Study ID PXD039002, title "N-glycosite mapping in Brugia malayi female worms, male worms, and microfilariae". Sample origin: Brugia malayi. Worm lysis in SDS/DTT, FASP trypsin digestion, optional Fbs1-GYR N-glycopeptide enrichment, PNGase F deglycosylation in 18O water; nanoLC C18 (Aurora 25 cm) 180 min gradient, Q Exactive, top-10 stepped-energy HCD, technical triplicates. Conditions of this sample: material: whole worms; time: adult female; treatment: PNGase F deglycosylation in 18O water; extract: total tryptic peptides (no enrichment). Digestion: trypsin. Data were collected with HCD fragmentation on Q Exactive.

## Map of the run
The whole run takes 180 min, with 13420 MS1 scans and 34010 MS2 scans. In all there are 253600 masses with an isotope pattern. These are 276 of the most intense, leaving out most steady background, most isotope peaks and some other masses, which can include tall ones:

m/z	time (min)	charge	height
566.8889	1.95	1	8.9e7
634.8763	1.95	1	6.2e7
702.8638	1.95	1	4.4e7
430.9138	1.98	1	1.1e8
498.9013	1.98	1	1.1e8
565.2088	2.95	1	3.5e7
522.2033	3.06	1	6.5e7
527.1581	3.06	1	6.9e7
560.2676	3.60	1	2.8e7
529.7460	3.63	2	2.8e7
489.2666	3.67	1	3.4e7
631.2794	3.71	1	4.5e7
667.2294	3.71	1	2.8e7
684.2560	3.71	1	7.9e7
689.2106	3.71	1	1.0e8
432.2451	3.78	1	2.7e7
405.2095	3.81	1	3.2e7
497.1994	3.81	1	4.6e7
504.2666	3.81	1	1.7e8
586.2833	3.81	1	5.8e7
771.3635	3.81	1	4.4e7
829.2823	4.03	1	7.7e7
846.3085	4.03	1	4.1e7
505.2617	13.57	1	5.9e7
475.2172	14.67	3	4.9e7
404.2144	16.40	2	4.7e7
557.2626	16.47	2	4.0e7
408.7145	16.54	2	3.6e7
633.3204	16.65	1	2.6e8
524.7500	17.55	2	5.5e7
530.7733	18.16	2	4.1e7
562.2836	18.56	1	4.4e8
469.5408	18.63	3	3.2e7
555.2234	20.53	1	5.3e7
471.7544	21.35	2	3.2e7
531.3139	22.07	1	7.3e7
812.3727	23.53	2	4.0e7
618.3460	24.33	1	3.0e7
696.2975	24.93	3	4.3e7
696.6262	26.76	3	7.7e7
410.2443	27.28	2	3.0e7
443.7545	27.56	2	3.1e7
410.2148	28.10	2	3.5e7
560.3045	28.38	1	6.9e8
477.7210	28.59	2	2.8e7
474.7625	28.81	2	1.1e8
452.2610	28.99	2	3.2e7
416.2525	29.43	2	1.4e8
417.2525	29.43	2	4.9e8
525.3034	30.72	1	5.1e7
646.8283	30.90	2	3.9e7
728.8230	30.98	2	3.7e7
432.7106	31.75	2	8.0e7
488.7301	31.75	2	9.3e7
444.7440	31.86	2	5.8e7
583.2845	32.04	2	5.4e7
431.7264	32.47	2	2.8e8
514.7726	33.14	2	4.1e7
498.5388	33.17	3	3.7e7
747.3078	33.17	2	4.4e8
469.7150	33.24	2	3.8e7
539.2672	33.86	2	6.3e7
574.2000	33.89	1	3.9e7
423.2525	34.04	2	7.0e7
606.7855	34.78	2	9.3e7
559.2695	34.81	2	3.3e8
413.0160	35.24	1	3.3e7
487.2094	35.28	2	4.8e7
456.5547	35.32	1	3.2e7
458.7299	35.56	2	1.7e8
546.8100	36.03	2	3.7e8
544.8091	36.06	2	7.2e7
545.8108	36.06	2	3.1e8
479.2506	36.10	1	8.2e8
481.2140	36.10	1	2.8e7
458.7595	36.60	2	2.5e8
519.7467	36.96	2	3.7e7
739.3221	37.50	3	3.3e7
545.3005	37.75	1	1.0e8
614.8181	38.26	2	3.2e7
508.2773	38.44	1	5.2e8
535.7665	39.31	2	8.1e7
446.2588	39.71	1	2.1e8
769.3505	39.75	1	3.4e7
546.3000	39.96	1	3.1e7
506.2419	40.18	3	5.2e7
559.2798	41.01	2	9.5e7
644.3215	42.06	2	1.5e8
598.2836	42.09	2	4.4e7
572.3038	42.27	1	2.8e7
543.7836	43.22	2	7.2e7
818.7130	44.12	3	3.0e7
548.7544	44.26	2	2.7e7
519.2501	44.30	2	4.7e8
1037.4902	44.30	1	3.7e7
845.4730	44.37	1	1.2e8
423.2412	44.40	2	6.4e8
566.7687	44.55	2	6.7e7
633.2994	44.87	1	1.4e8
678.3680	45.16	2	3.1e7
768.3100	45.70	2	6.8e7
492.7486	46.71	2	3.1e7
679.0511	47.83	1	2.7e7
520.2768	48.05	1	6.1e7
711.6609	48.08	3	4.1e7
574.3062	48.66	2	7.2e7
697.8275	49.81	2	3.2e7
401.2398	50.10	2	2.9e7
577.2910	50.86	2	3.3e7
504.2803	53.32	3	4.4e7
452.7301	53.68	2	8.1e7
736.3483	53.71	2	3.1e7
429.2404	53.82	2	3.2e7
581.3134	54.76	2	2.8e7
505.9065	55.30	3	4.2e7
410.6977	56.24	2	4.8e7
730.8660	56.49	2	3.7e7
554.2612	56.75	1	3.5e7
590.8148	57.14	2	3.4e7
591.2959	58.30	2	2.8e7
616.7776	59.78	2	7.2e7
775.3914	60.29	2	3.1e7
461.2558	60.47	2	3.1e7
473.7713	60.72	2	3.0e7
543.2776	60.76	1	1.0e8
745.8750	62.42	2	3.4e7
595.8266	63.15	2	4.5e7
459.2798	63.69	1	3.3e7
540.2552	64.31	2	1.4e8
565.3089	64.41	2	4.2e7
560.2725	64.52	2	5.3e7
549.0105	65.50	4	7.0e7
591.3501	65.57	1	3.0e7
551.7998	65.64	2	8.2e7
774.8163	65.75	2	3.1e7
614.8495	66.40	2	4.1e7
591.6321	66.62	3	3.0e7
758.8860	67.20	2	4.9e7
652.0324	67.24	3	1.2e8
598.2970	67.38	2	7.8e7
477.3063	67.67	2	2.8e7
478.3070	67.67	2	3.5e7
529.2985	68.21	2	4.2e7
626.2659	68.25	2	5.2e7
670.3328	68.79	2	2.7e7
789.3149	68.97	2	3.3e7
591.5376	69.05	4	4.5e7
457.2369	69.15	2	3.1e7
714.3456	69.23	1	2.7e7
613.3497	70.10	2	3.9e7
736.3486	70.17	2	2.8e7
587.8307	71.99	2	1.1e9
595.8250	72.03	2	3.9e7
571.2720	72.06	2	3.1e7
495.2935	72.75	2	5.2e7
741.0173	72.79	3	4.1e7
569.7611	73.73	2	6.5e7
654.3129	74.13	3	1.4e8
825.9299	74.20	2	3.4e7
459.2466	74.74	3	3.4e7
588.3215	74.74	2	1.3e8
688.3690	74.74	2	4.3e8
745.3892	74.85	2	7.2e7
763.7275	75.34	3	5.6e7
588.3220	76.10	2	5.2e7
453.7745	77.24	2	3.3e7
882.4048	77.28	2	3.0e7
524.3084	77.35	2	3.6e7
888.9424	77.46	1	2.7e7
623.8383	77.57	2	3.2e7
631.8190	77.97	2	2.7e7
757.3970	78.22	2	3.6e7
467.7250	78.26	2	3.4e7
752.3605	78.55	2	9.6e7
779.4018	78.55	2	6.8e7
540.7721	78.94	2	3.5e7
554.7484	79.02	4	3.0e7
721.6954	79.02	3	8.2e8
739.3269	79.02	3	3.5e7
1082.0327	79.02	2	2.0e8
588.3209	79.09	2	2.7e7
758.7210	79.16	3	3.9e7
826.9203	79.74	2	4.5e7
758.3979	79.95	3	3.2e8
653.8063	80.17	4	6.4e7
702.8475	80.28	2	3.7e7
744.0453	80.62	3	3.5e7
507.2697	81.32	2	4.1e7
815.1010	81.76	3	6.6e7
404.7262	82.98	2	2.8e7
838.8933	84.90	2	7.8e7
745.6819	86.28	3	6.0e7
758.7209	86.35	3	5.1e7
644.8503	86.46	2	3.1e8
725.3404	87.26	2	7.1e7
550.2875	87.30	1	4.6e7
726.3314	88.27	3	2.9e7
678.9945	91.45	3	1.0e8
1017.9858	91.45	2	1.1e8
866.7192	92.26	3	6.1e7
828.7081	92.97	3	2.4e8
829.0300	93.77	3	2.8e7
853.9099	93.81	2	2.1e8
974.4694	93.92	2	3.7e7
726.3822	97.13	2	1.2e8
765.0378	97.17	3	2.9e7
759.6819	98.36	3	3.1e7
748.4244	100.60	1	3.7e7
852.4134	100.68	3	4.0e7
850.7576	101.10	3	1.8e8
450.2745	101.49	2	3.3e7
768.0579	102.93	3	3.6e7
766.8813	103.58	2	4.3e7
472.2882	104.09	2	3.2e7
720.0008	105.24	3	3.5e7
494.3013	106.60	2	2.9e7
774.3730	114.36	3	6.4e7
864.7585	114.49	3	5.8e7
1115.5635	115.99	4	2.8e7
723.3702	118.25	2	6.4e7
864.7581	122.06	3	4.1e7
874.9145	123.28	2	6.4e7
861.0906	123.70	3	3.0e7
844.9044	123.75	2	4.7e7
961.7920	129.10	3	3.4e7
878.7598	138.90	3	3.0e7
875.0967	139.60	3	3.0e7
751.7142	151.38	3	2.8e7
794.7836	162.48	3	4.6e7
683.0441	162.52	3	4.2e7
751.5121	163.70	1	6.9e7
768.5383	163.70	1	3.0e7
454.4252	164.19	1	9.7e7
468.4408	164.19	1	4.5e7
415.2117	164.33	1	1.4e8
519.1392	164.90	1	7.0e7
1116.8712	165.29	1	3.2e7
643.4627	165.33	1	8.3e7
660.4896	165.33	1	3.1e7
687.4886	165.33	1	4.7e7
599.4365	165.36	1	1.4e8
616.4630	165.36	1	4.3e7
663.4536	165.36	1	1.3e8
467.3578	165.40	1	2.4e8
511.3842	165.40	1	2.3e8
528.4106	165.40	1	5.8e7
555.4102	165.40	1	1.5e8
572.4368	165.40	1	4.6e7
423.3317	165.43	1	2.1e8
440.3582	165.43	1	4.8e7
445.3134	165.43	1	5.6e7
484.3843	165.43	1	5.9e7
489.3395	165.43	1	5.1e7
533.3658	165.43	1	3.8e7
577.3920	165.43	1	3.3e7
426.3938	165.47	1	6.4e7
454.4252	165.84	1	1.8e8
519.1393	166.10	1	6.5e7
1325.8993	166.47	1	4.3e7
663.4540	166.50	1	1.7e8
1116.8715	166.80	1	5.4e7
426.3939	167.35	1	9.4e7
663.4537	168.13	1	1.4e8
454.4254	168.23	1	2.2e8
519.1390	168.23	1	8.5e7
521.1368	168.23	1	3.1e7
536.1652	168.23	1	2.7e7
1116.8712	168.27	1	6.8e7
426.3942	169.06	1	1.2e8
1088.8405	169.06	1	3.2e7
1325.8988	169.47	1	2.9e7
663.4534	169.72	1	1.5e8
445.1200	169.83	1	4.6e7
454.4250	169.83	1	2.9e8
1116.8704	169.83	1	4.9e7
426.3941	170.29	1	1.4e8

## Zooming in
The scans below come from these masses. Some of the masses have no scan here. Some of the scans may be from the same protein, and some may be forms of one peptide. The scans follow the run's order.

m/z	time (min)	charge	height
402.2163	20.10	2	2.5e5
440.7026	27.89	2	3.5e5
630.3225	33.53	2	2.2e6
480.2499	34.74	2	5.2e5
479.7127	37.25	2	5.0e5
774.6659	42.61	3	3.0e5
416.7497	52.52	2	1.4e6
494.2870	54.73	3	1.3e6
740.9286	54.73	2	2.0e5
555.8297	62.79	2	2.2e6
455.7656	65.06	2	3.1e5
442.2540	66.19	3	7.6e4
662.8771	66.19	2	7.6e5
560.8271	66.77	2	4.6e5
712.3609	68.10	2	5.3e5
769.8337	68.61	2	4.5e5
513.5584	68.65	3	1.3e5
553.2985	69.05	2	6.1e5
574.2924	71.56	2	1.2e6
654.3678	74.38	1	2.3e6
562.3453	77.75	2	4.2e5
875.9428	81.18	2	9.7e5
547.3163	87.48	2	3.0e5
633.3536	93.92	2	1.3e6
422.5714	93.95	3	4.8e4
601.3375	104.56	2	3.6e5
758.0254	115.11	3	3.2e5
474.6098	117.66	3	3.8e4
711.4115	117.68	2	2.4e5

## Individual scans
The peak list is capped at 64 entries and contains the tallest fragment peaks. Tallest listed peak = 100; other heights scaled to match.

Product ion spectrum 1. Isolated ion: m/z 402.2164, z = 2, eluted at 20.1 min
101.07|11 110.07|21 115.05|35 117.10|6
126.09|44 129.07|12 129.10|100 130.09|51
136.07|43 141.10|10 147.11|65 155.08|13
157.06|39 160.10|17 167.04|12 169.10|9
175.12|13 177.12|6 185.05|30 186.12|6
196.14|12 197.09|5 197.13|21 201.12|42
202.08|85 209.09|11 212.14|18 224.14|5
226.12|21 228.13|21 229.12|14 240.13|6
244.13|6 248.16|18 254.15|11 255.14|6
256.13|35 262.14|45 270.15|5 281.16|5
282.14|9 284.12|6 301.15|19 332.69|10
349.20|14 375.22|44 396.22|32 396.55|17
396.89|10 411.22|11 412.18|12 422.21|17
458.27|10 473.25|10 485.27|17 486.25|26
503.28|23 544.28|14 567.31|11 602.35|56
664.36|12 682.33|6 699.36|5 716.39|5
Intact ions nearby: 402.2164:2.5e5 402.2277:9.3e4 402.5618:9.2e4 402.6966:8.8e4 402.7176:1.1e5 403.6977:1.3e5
Putative IDs:
  SNVQLDK | 0.99
Interpreted peaks: 101.07 = Imm-Q; 129.10 = y1-H2O; 130.09 = y1-NH3; 147.11 = y1; 185.05 = b2-NH3; 202.08 = b2; 244.13 = y2-H2O; 262.14 = y2; 284.12 = b3-NH3; 301.15 = b3; 375.22 = y3; 412.18 = b4-NH3; 485.27 = y4-H2O; 486.25 = y4-NH3; 503.28 = y4; 602.35 = y5; 699.36 = y6-NH3; 716.39 = y6

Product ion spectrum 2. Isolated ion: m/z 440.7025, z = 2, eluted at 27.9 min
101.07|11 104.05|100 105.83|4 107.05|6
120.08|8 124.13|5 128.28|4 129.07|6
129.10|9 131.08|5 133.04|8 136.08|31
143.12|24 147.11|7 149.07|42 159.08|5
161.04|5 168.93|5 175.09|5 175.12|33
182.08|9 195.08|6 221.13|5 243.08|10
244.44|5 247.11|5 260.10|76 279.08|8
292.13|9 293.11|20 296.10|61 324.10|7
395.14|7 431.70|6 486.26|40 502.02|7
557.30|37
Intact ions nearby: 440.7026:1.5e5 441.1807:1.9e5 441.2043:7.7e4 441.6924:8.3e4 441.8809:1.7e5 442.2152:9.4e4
Putative IDs:
  C(+57.02)YAPVDR | 0.75
Interpreted peaks: 133.04 = a1; 136.08 = Imm-Y; 175.12 = y1; 296.10 = a2; 324.10 = b2; 395.14 = b3; 431.70 = prec-H2O²⁺; 486.26 = y4; 557.30 = y5

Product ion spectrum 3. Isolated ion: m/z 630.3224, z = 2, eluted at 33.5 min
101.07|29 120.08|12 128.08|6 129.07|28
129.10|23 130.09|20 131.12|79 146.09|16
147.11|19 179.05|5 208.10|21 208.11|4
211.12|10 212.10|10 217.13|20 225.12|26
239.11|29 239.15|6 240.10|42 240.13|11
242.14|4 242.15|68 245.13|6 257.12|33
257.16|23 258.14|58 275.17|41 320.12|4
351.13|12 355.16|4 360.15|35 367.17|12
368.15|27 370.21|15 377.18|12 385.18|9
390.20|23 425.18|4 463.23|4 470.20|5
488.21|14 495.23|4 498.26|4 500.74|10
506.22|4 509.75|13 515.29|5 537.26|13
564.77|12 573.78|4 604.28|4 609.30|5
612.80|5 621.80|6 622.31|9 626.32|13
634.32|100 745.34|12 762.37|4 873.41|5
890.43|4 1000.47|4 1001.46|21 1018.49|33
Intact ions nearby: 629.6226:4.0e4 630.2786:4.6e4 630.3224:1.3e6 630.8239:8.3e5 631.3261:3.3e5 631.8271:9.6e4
Putative IDs:
  LQQQQPFDQK | 0.99
Interpreted peaks: 101.07 = Imm-Q; 120.08 = Imm-F; 129.10 = y1-H2O; 130.09 = y1-NH3; 147.11 = y1; 217.13 = internal PF-CO; 225.12 = b2-NH3; 242.15 = b2; 245.13 = internal PF; 257.12 = internal QQ; 257.16 = y2-H2O; 258.14 = y2-NH3; 275.17 = y2; 360.15 = internal PFD; 370.21 = b3; 385.18 = internal QQQ; 390.20 = y3; 488.21 = internal QPFD; 498.26 = b4; 500.74 = y8-H2O²⁺; 509.75 = y8²⁺; 537.26 = y4; 564.77 = y9-H2O²⁺; 573.78 = y9²⁺; 609.30 = b5-NH3; 621.80 = prec-NH3²⁺; 626.32 = b5; 634.32 = y5; 745.34 = y6-NH3; 762.37 = y6; 873.41 = y7-NH3; 890.43 = y7; 1000.47 = y8-H2O; 1001.46 = y8-NH3; 1018.49 = y8

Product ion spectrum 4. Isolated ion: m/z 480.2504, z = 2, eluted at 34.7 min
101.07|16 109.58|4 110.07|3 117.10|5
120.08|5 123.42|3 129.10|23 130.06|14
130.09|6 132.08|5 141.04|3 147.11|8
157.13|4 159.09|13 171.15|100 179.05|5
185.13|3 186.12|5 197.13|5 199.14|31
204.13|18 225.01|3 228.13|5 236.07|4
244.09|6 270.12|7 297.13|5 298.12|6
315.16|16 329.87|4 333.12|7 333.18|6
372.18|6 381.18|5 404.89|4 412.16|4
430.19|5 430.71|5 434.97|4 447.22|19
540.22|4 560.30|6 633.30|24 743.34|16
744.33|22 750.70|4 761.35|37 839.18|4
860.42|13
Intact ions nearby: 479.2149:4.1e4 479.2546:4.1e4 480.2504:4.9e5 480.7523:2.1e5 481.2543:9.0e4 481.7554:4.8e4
Putative IDs:
  VVQWNEGK | 0.99
Interpreted peaks: 101.07 = Imm-Q; 129.10 = y1-H2O; 130.09 = y1-NH3; 147.11 = y1; 159.09 = Imm-W; 171.15 = a2; 186.12 = y2-H2O; 199.14 = b2; 204.13 = y2; 228.13 = internal VQ; 244.09 = internal NE; 315.16 = y3-H2O; 333.18 = y3; 372.18 = y6-H2O²⁺; 381.18 = y6²⁺; 430.19 = y4-NH3; 430.71 = y7²⁺; 447.22 = y4; 633.30 = y5; 743.34 = y6-H2O; 744.33 = y6-NH3; 761.35 = y6; 860.42 = y7

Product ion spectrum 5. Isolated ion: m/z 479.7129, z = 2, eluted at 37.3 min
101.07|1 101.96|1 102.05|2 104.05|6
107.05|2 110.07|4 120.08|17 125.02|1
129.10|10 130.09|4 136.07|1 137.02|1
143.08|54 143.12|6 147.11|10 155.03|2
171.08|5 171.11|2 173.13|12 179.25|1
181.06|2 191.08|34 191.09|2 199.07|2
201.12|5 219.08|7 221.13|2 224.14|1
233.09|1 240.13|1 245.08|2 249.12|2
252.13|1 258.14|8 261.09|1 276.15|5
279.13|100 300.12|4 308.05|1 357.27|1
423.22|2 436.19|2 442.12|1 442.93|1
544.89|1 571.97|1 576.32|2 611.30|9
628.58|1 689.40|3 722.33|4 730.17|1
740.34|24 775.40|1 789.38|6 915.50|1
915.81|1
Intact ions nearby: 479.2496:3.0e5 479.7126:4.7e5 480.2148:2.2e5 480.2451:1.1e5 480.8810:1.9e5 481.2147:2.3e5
Putative IDs:
  SMESTFEK | 0.99
Interpreted peaks: 102.05 = Imm-E; 104.05 = Imm-M; 120.08 = Imm-F; 129.10 = y1-H2O; 130.09 = y1-NH3; 147.11 = y1; 191.08 = a2; 219.08 = b2; 258.14 = y2-H2O; 276.15 = y2; 423.22 = y3; 436.19 = y7²⁺; 611.30 = y5; 722.33 = y6-H2O; 740.34 = y6

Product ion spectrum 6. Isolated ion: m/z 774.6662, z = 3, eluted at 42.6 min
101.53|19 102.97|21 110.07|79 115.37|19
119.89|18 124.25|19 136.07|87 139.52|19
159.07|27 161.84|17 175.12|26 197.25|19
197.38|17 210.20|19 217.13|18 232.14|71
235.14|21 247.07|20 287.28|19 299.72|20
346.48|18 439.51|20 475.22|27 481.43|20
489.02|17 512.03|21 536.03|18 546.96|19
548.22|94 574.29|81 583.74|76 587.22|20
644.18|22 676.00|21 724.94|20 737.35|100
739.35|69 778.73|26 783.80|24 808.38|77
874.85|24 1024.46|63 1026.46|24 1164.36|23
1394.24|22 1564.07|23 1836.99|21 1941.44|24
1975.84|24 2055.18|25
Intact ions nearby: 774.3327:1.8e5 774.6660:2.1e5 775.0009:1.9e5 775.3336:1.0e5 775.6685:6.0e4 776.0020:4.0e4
Putative IDs:
  ASAQHNNQEDAMDTAYVNEGR via the M+1 peak | 0.99
Interpreted peaks: 110.07 = Imm-H; 136.07 = Imm-Y; 159.07 = b2; 175.12 = y1; 232.14 = y2; 247.07 = internal MD; 475.22 = y4; 548.22 = b10²⁺; 574.29 = y5; 583.74 = b11²⁺; 737.35 = y6; 783.80 = b15-H2O²⁺; 808.38 = y7; 1024.46 = y9

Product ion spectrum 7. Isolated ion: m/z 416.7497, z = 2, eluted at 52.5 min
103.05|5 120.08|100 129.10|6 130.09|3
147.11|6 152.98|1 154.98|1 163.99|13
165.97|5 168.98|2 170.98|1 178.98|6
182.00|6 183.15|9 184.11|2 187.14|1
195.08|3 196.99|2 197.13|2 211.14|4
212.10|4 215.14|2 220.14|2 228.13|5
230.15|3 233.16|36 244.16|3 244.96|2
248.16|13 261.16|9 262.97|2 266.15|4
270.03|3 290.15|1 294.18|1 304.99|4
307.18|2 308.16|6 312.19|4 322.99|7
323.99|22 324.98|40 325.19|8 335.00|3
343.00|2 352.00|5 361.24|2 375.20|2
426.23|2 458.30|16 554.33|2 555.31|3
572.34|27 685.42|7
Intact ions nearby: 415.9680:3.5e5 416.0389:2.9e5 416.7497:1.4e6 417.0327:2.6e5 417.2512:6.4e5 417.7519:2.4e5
Putative IDs:
  FLNPITK | 0.99
Interpreted peaks: 120.08 = Imm-F; 129.10 = y1-H2O; 130.09 = y1-NH3; 147.11 = y1; 183.15 = internal PI-CO; 184.11 = internal NP-CO; 187.14 = internal IT-CO; 197.13 = internal IT-H2O; 211.14 = internal PI; 212.10 = internal NP; 215.14 = internal IT; 228.13 = internal LN; 230.15 = y2-H2O; 233.16 = a2; 248.16 = y2; 261.16 = b2; 294.18 = internal PIT-H2O; 312.19 = internal PIT; 325.19 = internal LNP; 361.24 = y3; 375.20 = b3; 426.23 = internal NPIT; 458.30 = y4; 554.33 = y5-H2O; 555.31 = y5-NH3; 572.34 = y5; 685.42 = y6

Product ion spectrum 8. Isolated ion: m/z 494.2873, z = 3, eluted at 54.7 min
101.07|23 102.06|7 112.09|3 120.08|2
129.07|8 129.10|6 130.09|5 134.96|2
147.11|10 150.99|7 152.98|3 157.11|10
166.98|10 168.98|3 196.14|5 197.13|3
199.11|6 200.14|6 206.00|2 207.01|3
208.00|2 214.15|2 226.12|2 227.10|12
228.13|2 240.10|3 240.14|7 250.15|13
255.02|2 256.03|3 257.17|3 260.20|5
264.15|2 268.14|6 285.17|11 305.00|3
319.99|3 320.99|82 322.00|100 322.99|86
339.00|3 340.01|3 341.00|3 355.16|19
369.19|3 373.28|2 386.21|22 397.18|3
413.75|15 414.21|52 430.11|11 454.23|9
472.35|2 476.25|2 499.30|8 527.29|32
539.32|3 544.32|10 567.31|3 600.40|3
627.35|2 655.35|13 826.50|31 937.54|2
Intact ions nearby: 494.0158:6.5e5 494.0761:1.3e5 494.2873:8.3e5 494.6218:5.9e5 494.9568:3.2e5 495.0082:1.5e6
Putative IDs:
  RQEIQPEQVLLK | 0.99
Interpreted peaks: 101.07 = Imm-Q; 102.06 = Imm-E; 112.09 = Imm-R-NH3; 129.10 = y1-H2O; 130.09 = y1-NH3; 147.11 = y1; 257.17 = a2; 260.20 = y2; 264.15 = b4²⁺; 268.14 = b2-NH3; 285.17 = b2; 355.16 = internal QPE; 373.28 = y3; 386.21 = a3; 397.18 = b3-NH3; 413.75 = y7²⁺; 414.21 = b3; 454.23 = internal PEQV; 472.35 = y4; 499.30 = a4; 527.29 = b4; 567.31 = internal PEQVL; 600.40 = y5; 627.35 = a5; 655.35 = b5; 826.50 = y7; 937.54 = y8-NH3

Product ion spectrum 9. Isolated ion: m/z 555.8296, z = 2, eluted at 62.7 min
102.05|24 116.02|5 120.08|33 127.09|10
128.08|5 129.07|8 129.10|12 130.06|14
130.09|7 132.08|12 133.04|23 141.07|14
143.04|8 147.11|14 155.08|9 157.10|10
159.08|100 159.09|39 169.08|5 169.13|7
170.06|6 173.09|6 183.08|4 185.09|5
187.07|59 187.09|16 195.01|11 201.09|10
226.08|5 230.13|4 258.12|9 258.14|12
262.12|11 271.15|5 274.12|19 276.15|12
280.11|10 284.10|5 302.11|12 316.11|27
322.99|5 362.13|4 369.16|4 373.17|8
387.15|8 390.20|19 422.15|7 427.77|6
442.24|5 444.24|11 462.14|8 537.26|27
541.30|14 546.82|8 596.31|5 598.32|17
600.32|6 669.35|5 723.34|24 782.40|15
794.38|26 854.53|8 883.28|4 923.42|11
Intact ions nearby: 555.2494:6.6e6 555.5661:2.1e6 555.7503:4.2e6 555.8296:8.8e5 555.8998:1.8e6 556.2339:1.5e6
Putative IDs:
  QQPVVGELLK | 0.60
Interpreted peaks: 102.05 = Imm-E; 129.10 = y1-H2O; 130.09 = y1-NH3; 147.11 = y1; 427.77 = y8²⁺; 546.82 = prec-H2O²⁺; 854.53 = y8

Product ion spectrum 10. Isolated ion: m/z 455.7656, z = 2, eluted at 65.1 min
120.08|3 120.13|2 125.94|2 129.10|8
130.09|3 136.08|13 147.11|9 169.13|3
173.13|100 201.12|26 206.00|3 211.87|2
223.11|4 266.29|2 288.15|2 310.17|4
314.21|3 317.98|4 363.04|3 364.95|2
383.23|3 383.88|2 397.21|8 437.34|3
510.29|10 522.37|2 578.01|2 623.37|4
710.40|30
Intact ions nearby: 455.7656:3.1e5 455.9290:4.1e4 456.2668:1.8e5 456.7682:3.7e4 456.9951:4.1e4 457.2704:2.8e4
Putative IDs:
  SLSLLSYK | 0.99
Interpreted peaks: 129.10 = y1-H2O; 130.09 = y1-NH3; 136.08 = Imm-Y; 147.11 = y1; 173.13 = a2; 201.12 = b2; 288.15 = b3; 310.17 = y2; 314.21 = internal LSL; 383.23 = b4-H2O; 397.21 = y3; 510.29 = y4; 623.37 = y5; 710.40 = y6

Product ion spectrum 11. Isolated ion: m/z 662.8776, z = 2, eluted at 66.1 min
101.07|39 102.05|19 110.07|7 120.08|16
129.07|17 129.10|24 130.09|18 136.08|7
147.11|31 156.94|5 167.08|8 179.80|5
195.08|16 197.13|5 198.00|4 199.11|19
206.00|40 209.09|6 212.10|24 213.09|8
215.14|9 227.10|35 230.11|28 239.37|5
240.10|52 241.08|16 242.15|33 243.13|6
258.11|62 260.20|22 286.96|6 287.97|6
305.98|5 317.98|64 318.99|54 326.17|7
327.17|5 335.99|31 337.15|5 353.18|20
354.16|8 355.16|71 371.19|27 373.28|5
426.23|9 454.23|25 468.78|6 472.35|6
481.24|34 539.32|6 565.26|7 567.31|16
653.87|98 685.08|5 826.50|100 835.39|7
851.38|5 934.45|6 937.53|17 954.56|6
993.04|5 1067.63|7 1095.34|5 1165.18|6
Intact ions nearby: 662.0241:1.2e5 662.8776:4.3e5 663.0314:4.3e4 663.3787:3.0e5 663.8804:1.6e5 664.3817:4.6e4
Relative to scan 8, this peptide measures about 156.10 Da lighter. Recurring here: scan 8's y1, y2, y3, y4 and y7. Moved by the same mass: that scan's b3 to 258.11 (b2 here), b4 to 371.19 (b3 here).
Putative IDs:
  QEIQPEQVLLK | 0.99
Interpreted peaks: 101.07 = a1; 102.05 = Imm-E; 129.10 = y1-H2O; 130.09 = y1-NH3; 147.11 = y1; 199.11 = internal PE-CO; 209.09 = internal PE-H2O; 215.14 = internal EI-CO; 227.10 = internal PE; 230.11 = a2; 240.10 = b2-H2O; 241.08 = b2-NH3; 242.15 = internal IQ; 243.13 = internal EI; 258.11 = b2; 260.20 = y2; 337.15 = internal QPE-H2O; 353.18 = b3-H2O; 354.16 = b3-NH3; 355.16 = internal QPE; 371.19 = b3; 373.28 = y3; 454.23 = internal PEQV; 468.78 = y8-H2O²⁺; 472.35 = y4; 481.24 = b4-H2O; 567.31 = internal PEQVL; 653.87 = prec-H2O²⁺; 826.50 = y7; 835.39 = b7-H2O; 934.45 = b8-H2O; 937.53 = y8-NH3; 954.56 = y8; 1067.63 = y9

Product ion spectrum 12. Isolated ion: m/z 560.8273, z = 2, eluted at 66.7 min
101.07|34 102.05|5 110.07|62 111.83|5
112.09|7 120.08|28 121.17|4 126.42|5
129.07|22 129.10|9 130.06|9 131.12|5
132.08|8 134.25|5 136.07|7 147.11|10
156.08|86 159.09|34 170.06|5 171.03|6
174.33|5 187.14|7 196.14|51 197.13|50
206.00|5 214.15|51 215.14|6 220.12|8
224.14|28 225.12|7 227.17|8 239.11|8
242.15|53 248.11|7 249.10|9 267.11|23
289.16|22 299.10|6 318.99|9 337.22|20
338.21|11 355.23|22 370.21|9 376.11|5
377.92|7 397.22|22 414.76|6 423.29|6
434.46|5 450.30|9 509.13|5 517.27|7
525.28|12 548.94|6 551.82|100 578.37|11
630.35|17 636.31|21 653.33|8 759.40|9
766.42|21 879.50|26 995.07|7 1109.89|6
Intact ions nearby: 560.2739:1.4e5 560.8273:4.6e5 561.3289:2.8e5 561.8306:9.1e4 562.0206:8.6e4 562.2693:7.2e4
Putative IDs:
  QLLLQQLQH | 0.99
Interpreted peaks: 101.07 = a1; 110.07 = Imm-H; 156.08 = y1; 214.15 = a2; 224.14 = b2-H2O; 225.12 = b2-NH3; 227.17 = internal LL; 242.15 = b2; 267.11 = y2-NH3; 337.22 = b3-H2O; 338.21 = b3-NH3; 355.23 = b3; 370.21 = internal LQQ; 397.22 = y3; 450.30 = b4-H2O; 525.28 = y4; 551.82 = prec-H2O²⁺; 578.37 = b5-H2O; 636.31 = y5-NH3; 653.33 = y5; 766.42 = y6; 879.50 = y7

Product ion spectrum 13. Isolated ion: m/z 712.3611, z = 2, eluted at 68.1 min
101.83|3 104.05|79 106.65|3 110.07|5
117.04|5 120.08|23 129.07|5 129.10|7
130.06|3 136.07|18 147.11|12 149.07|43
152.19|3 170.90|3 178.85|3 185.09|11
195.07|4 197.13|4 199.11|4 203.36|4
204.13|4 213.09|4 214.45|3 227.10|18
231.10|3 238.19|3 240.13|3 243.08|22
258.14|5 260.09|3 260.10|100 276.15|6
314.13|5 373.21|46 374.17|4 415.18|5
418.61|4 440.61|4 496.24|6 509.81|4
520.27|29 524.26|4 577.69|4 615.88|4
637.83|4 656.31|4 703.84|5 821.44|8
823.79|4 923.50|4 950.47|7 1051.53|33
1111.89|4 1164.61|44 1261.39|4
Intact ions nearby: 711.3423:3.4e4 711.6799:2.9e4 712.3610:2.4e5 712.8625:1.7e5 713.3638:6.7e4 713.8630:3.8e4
Putative IDs:
  MQITETTVFPEK | 0.99
Interpreted peaks: 104.05 = Imm-M; 120.08 = Imm-F; 129.10 = y1-H2O; 147.11 = y1; 199.11 = internal PE-CO; 213.09 = internal TE-H2O; 227.10 = internal PE; 231.10 = internal TE; 243.08 = b2-NH3; 258.14 = y2-H2O; 260.10 = b2; 276.15 = y2; 373.21 = y3; 374.17 = internal FPE; 520.27 = y4; 637.83 = y11-H2O²⁺; 703.84 = prec-NH3²⁺; 821.44 = y7; 950.47 = y8; 1164.61 = y10

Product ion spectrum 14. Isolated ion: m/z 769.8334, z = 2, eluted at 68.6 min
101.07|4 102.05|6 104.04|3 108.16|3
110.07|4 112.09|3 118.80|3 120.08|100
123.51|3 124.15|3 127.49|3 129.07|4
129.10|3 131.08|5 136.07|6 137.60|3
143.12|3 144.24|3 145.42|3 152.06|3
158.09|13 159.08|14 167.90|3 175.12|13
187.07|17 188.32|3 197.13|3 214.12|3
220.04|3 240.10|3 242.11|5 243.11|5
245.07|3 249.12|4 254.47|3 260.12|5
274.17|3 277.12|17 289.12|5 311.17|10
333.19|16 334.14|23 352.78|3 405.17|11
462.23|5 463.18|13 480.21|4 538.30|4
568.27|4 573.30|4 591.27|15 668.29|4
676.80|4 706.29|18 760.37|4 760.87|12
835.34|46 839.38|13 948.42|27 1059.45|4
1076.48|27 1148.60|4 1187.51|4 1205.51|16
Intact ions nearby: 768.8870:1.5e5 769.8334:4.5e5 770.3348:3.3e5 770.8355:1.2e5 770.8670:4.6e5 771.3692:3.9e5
Putative IDs:
  DAFEQLEDEEGTR | 0.99
Interpreted peaks: 101.07 = Imm-Q; 102.05 = Imm-E; 112.09 = Imm-R-NH3; 120.08 = Imm-F; 158.09 = y1-NH3; 159.08 = a2; 175.12 = y1; 187.07 = b2; 245.07 = internal ED; 249.12 = internal FE-CO; 277.12 = internal FE; 333.19 = y3; 334.14 = b3; 405.17 = internal FEQ; 462.23 = y4; 463.18 = b4; 591.27 = y5; 668.29 = y11-NH3²⁺; 676.80 = y11²⁺; 706.29 = y6; 835.34 = y7; 948.42 = y8; 1059.45 = y9-NH3; 1076.48 = y9; 1187.51 = y10-H2O; 1205.51 = y10

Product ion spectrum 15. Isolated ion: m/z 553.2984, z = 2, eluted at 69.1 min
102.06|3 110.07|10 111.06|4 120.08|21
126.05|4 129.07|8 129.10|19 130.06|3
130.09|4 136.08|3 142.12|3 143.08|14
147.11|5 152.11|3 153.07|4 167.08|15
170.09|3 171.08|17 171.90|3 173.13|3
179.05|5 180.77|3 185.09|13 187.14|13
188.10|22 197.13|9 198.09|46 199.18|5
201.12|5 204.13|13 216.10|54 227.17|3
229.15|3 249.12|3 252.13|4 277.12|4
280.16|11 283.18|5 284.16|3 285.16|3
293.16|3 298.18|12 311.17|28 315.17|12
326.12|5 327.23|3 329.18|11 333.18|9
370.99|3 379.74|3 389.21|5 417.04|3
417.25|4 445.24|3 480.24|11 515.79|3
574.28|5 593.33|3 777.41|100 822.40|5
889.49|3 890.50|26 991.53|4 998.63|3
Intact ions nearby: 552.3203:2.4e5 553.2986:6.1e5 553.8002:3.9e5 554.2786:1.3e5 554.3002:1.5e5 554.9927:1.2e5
Putative IDs:
  NTIPSLFEGK | 0.99
Interpreted peaks: 102.06 = Imm-E; 120.08 = Imm-F; 129.10 = y1-H2O; 130.09 = y1-NH3; 147.11 = y1; 167.08 = internal PS-H2O; 173.13 = internal SL-CO; 185.09 = internal PS; 188.10 = a2; 198.09 = b2-H2O; 201.12 = internal SL; 204.13 = y2; 216.10 = b2; 249.12 = internal FE-CO; 277.12 = internal FE; 280.16 = internal IPS-H2O; 298.18 = internal IPS; 311.17 = b3-H2O; 315.17 = y3-H2O; 329.18 = b3; 333.18 = y3; 389.21 = y7²⁺; 445.24 = internal PSLF; 480.24 = y4; 574.28 = internal PSLFE; 593.33 = y5; 777.41 = y7; 890.50 = y8; 991.53 = y9

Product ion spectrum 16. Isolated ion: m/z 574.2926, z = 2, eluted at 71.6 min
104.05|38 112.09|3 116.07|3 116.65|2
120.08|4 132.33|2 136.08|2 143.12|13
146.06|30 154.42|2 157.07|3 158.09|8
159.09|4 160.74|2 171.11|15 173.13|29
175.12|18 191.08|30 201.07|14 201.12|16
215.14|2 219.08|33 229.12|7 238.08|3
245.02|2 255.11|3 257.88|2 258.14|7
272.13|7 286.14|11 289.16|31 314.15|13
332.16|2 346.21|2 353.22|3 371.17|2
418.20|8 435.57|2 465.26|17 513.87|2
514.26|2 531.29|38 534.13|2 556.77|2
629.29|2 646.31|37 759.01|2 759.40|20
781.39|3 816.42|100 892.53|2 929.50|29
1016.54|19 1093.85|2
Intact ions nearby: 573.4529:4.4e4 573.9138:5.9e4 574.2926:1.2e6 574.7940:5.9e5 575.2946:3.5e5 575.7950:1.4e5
Putative IDs:
  MSIGLDLENR | 0.99
Interpreted peaks: 104.05 = Imm-M; 112.09 = Imm-R-NH3; 143.12 = internal IG-CO; 158.09 = y1-NH3; 171.11 = internal IG; 173.13 = internal SI-CO; 175.12 = y1; 191.08 = a2; 201.07 = b2-H2O; 201.12 = internal SI; 219.08 = b2; 229.12 = internal LD; 258.14 = internal SIG; 272.13 = y2-NH3; 286.14 = internal GLD; 289.16 = y2; 314.15 = b3-H2O; 332.16 = b3; 371.17 = b4-H2O; 418.20 = y3; 465.26 = y8²⁺; 514.26 = y4-NH3; 531.29 = y4; 629.29 = y5-NH3; 646.31 = y5; 759.40 = y6; 816.42 = y7; 929.50 = y8; 1016.54 = y9

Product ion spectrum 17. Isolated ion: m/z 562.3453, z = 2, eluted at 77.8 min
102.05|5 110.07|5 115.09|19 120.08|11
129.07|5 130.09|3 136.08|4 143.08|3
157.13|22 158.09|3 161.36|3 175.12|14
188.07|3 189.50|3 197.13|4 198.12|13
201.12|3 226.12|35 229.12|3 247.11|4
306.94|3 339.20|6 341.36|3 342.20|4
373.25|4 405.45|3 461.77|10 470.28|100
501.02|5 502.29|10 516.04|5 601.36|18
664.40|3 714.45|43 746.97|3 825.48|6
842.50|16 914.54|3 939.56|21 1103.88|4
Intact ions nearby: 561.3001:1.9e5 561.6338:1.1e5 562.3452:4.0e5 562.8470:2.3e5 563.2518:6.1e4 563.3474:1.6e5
Putative IDs:
  ALPQLVEVVR | 0.99
Interpreted peaks: 102.05 = Imm-E; 157.13 = a2; 158.09 = y1-NH3; 175.12 = y1; 198.12 = internal PQ-CO; 201.12 = internal VE-CO; 226.12 = internal PQ; 229.12 = internal VE; 339.20 = internal LPQ; 342.20 = internal LVE; 373.25 = y3; 461.77 = y8-NH3²⁺; 470.28 = y8²⁺; 502.29 = y4; 601.36 = y5; 714.45 = y6; 825.48 = y7-NH3; 842.50 = y7; 939.56 = y8

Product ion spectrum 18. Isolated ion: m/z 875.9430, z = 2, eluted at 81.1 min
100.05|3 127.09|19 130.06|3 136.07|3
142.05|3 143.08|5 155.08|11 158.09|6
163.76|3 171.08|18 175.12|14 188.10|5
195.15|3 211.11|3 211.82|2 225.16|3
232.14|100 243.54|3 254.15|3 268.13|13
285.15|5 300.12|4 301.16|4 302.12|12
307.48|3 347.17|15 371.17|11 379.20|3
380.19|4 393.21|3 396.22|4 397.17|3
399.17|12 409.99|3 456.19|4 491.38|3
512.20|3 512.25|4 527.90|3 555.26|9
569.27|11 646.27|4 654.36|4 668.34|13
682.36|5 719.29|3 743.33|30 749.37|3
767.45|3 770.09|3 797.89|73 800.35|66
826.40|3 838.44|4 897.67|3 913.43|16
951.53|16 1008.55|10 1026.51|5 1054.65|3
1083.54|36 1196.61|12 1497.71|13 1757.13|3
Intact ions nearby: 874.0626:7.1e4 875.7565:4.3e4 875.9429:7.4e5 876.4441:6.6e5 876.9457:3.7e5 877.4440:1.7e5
Putative IDs: unknown

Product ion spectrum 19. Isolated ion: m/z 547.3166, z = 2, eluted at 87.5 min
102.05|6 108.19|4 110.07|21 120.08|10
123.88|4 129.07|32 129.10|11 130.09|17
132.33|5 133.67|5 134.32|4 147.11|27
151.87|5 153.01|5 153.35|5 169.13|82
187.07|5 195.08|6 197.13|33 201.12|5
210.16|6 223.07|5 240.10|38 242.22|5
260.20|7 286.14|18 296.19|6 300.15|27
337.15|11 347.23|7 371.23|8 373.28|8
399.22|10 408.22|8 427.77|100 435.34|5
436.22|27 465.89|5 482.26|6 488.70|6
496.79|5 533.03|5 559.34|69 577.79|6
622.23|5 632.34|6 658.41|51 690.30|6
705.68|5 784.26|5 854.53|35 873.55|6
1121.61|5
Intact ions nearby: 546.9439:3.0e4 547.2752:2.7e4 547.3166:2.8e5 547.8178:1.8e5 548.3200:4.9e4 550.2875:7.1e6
Putative IDs:
  (-17.03)-QQPVVGELLK | 0.99
Interpreted peaks: 102.05 = Imm-E; 129.10 = y1-H2O; 130.09 = y1-NH3; 147.11 = y1; 169.13 = internal PV-CO; 187.07 = internal GE; 197.13 = internal PV; 223.07 = b2-NH3; 240.10 = b2; 260.20 = y2; 286.14 = internal VGE; 296.19 = internal PVV; 300.15 = internal GEL; 337.15 = b3; 373.28 = y3; 399.22 = internal VGEL; 408.22 = a4; 427.77 = y8²⁺; 436.22 = b4; 482.26 = internal PVVGE; 559.34 = y5; 658.41 = y6; 854.53 = y8

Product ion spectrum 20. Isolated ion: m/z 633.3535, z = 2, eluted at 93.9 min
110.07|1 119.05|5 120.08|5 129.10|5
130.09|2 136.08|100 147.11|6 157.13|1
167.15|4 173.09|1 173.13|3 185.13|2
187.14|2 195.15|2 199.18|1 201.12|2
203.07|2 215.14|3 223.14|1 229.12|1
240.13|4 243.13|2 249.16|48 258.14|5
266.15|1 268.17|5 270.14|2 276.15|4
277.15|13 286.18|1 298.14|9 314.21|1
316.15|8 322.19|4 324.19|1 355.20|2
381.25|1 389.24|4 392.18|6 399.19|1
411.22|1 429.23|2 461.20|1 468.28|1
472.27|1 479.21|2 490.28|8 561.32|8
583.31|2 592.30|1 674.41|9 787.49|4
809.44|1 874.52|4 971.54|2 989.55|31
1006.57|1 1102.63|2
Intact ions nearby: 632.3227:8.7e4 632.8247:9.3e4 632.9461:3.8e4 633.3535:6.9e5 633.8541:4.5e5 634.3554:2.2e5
Putative IDs:
  YLDSLIATIEK | 0.99
Interpreted peaks: 129.10 = y1-H2O; 130.09 = y1-NH3; 136.08 = Imm-Y; 147.11 = y1; 157.13 = internal IA-CO; 173.09 = internal AT; 173.13 = internal SL-CO; 185.13 = internal IA; 187.14 = internal TI-CO; 201.12 = internal SL; 203.07 = internal DS; 215.14 = internal TI; 229.12 = internal LD; 243.13 = internal IE; 249.16 = a2; 258.14 = y2-H2O; 268.17 = internal IAT-H2O; 276.15 = y2; 277.15 = b2; 286.18 = internal IAT; 298.14 = internal LDS-H2O; 314.21 = internal SLI; 316.15 = internal LDS; 389.24 = y3; 392.18 = b3; 429.23 = internal LDSL; 461.20 = b4-H2O; 472.27 = y4-H2O; 479.21 = b4; 490.28 = y4; 561.32 = y5; 592.30 = b5; 674.41 = y6; 787.49 = y7; 874.52 = y8; 971.54 = y9-H2O; 989.55 = y9; 1102.63 = y10

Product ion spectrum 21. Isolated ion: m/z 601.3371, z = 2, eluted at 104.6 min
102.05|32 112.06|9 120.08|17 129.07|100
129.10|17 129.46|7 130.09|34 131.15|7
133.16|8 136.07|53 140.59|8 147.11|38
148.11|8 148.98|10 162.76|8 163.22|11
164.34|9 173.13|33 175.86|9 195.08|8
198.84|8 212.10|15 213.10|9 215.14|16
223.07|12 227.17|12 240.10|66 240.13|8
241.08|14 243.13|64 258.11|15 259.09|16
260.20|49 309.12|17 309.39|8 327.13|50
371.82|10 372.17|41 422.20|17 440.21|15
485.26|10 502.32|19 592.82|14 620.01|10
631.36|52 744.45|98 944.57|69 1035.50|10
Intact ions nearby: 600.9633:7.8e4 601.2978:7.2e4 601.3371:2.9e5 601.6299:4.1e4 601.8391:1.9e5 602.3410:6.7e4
Putative IDs:
  EQSLLEELLK | 0.98
Interpreted peaks: 102.05 = a1; 129.10 = y1-H2O; 130.09 = y1-NH3; 147.11 = y1; 215.14 = internal LE-CO; 227.17 = internal LL; 240.10 = b2-H2O; 241.08 = b2-NH3; 243.13 = internal LE; 258.11 = b2; 259.09 = internal EE; 260.20 = y2; 327.13 = b3-H2O; 372.17 = internal LEE; 440.21 = b4-H2O; 485.26 = internal LLEE; 502.32 = y4; 592.82 = prec-NH3²⁺; 631.36 = y5; 744.45 = y6; 944.57 = y8

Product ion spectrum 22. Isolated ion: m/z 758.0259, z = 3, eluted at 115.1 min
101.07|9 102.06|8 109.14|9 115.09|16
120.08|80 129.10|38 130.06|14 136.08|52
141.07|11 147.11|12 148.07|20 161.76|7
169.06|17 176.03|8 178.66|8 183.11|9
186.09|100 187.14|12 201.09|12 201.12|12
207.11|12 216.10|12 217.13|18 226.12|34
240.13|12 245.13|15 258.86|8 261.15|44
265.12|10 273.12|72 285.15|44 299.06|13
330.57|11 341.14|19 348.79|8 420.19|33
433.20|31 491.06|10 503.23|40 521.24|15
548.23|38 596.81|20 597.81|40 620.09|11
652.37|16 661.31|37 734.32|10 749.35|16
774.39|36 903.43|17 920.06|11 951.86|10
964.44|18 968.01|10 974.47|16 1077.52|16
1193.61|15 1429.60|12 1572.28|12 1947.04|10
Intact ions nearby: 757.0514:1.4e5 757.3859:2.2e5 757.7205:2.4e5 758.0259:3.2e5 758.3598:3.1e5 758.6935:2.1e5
Putative IDs:
  ANVLESFSDYTAAEILDGDNK | 0.99
Interpreted peaks: 102.06 = Imm-E; 120.08 = Imm-F; 129.10 = y1-H2O; 136.08 = Imm-Y; 147.11 = y1; 169.06 = b2-NH3; 186.09 = b2; 201.09 = internal AE; 261.15 = y2; 265.12 = internal YT; 285.15 = b3; 433.20 = y4; 548.23 = y5; 661.31 = y6; 774.39 = y7; 903.43 = y8; 974.47 = y9

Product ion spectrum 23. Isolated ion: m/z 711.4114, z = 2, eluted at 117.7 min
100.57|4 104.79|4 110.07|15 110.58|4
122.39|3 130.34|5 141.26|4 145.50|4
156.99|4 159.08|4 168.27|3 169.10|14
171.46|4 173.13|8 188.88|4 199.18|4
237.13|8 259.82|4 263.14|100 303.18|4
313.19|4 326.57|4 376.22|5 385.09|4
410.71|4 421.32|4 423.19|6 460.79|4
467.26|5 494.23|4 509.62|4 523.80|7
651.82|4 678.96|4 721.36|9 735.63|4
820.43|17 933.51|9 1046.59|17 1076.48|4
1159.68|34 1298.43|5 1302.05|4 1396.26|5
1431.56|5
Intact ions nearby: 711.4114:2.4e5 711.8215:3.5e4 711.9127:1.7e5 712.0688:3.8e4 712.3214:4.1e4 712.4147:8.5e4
Putative IDs:
  VHGELGQVLLLPF | 0.99
Interpreted peaks: 110.07 = Imm-H; 237.13 = b2; 263.14 = y2; 376.22 = y3; 410.71 = b8²⁺; 423.19 = b4; 467.26 = b9²⁺; 523.80 = b10²⁺; 721.36 = b7; 820.43 = b8; 933.51 = b9; 1046.59 = b10; 1159.68 = b11

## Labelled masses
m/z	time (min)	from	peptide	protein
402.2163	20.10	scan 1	SNVQLDK	TB2/DP1, HVA22 family protein (A0A4E9FNC2)
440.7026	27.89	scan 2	C(+57.02)YAPVDR (uncertain)	Bma-ddb-1, if the peptide is right
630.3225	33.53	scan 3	LQQQQPFDQK	Cathepsin L-like, putative (A0A4E9FMH2)
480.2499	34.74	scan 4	VVQWNEGK	Bma-ddb-1
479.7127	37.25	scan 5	SMESTFEK	Bma-ddb-1
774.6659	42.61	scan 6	ASAQHNNQEDAMDTAYVNEGR via the M+1 peak	Ubiquitin carboxyl-terminal hydrolase 7 (A0A1P6C2T1)
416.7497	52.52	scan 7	FLNPITK	bma-cav-1
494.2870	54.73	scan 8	RQEIQPEQVLLK	bma-cav-1
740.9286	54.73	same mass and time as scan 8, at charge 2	RQEIQPEQVLLK	bma-cav-1
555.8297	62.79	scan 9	QQPVVGELLK (uncertain)	Cathepsin L-like, putative (A0A4E9FMH2), if the peptide is right
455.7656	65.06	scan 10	SLSLLSYK	Bma-ddb-1
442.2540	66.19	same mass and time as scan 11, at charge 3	QEIQPEQVLLK	bma-cav-1
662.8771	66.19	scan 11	QEIQPEQVLLK	bma-cav-1
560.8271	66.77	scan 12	QLLLQQLQH	Cathepsin L-like, putative (A0A4E9FMH2)
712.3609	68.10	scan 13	MQITETTVFPEK	Ubiquitin carboxyl-terminal hydrolase 7 (A0A1P6C2T1)
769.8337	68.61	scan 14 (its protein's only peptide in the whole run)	DAFEQLEDEEGTR	bma-pigb-1 (rests on one peptide)
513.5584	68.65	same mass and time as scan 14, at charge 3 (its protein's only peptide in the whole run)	DAFEQLEDEEGTR	bma-pigb-1 (rests on one peptide)
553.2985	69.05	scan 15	NTIPSLFEGK	Ubiquitin carboxyl-terminal hydrolase 7 (A0A1P6C2T1)
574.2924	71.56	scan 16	MSIGLDLENR	bma-cav-1
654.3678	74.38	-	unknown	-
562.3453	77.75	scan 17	ALPQLVEVVR	Bma-ddb-1
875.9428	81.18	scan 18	unknown	-
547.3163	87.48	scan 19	(-17.03)-QQPVVGELLK	Cathepsin L-like, putative (A0A4E9FMH2)
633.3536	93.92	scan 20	YLDSLIATIEK	TB2/DP1, HVA22 family protein (A0A4E9FNC2)
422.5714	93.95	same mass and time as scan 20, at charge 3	YLDSLIATIEK	TB2/DP1, HVA22 family protein (A0A4E9FNC2)
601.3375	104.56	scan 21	EQSLLEELLK	a variant or close relative of Cathepsin L-like, putative (A0A4E9FMH2)
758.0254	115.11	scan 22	ANVLESFSDYTAAEILDGDNK	Ubiquitin carboxyl-terminal hydrolase 7 (A0A1P6C2T1)
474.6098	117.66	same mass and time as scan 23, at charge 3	VHGELGQVLLLPF	NADH dehydrogenase [ubiquinone] 1 alpha subcomplex subunit 9, mitochondrial (A0A5S6PTF6)
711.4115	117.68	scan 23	VHGELGQVLLLPF	NADH dehydrogenase [ubiquinone] 1 alpha subcomplex subunit 9, mitochondrial (A0A5S6PTF6)

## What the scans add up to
- Scans 1 and 20: 2 peptides of TB2/DP1, HVA22 family protein (Bm5185, A0A4E9FNC2). These scans cover residues 268-274 and 392-402 of its 407 residues.
- Scans 3, 12, 19 and 21: 4 peptides of Cathepsin L-like, putative (Bm7678, A0A4E9FMH2) or of its close relatives. Scan 9 may belong here too.
- Scans 4, 5, 10 and 17: 4 peptides of BMA-DDB-1, isoform e (Bma-ddb-1, A0A1P6C4B3). These scans cover residues 138-145, 569-578 and 929-944 of its 1146 residues. Scan 2 may belong here too.
- Scans 6, 13, 15 and 22: 4 peptides of Ubiquitin carboxyl-terminal hydrolase 7 (Bm4659, A0A1P6C2T1). These scans cover residues 48-68, 346-355, 386-406 and 960-971 of its 1172 residues.
- Scans 7, 8, 11 and 16: 4 peptides of BMA-CAV-1 (bma-cav-1, A0A0K0JKA3). These scans cover residues 56-67, 122-131 and 231-237 of its 255 residues.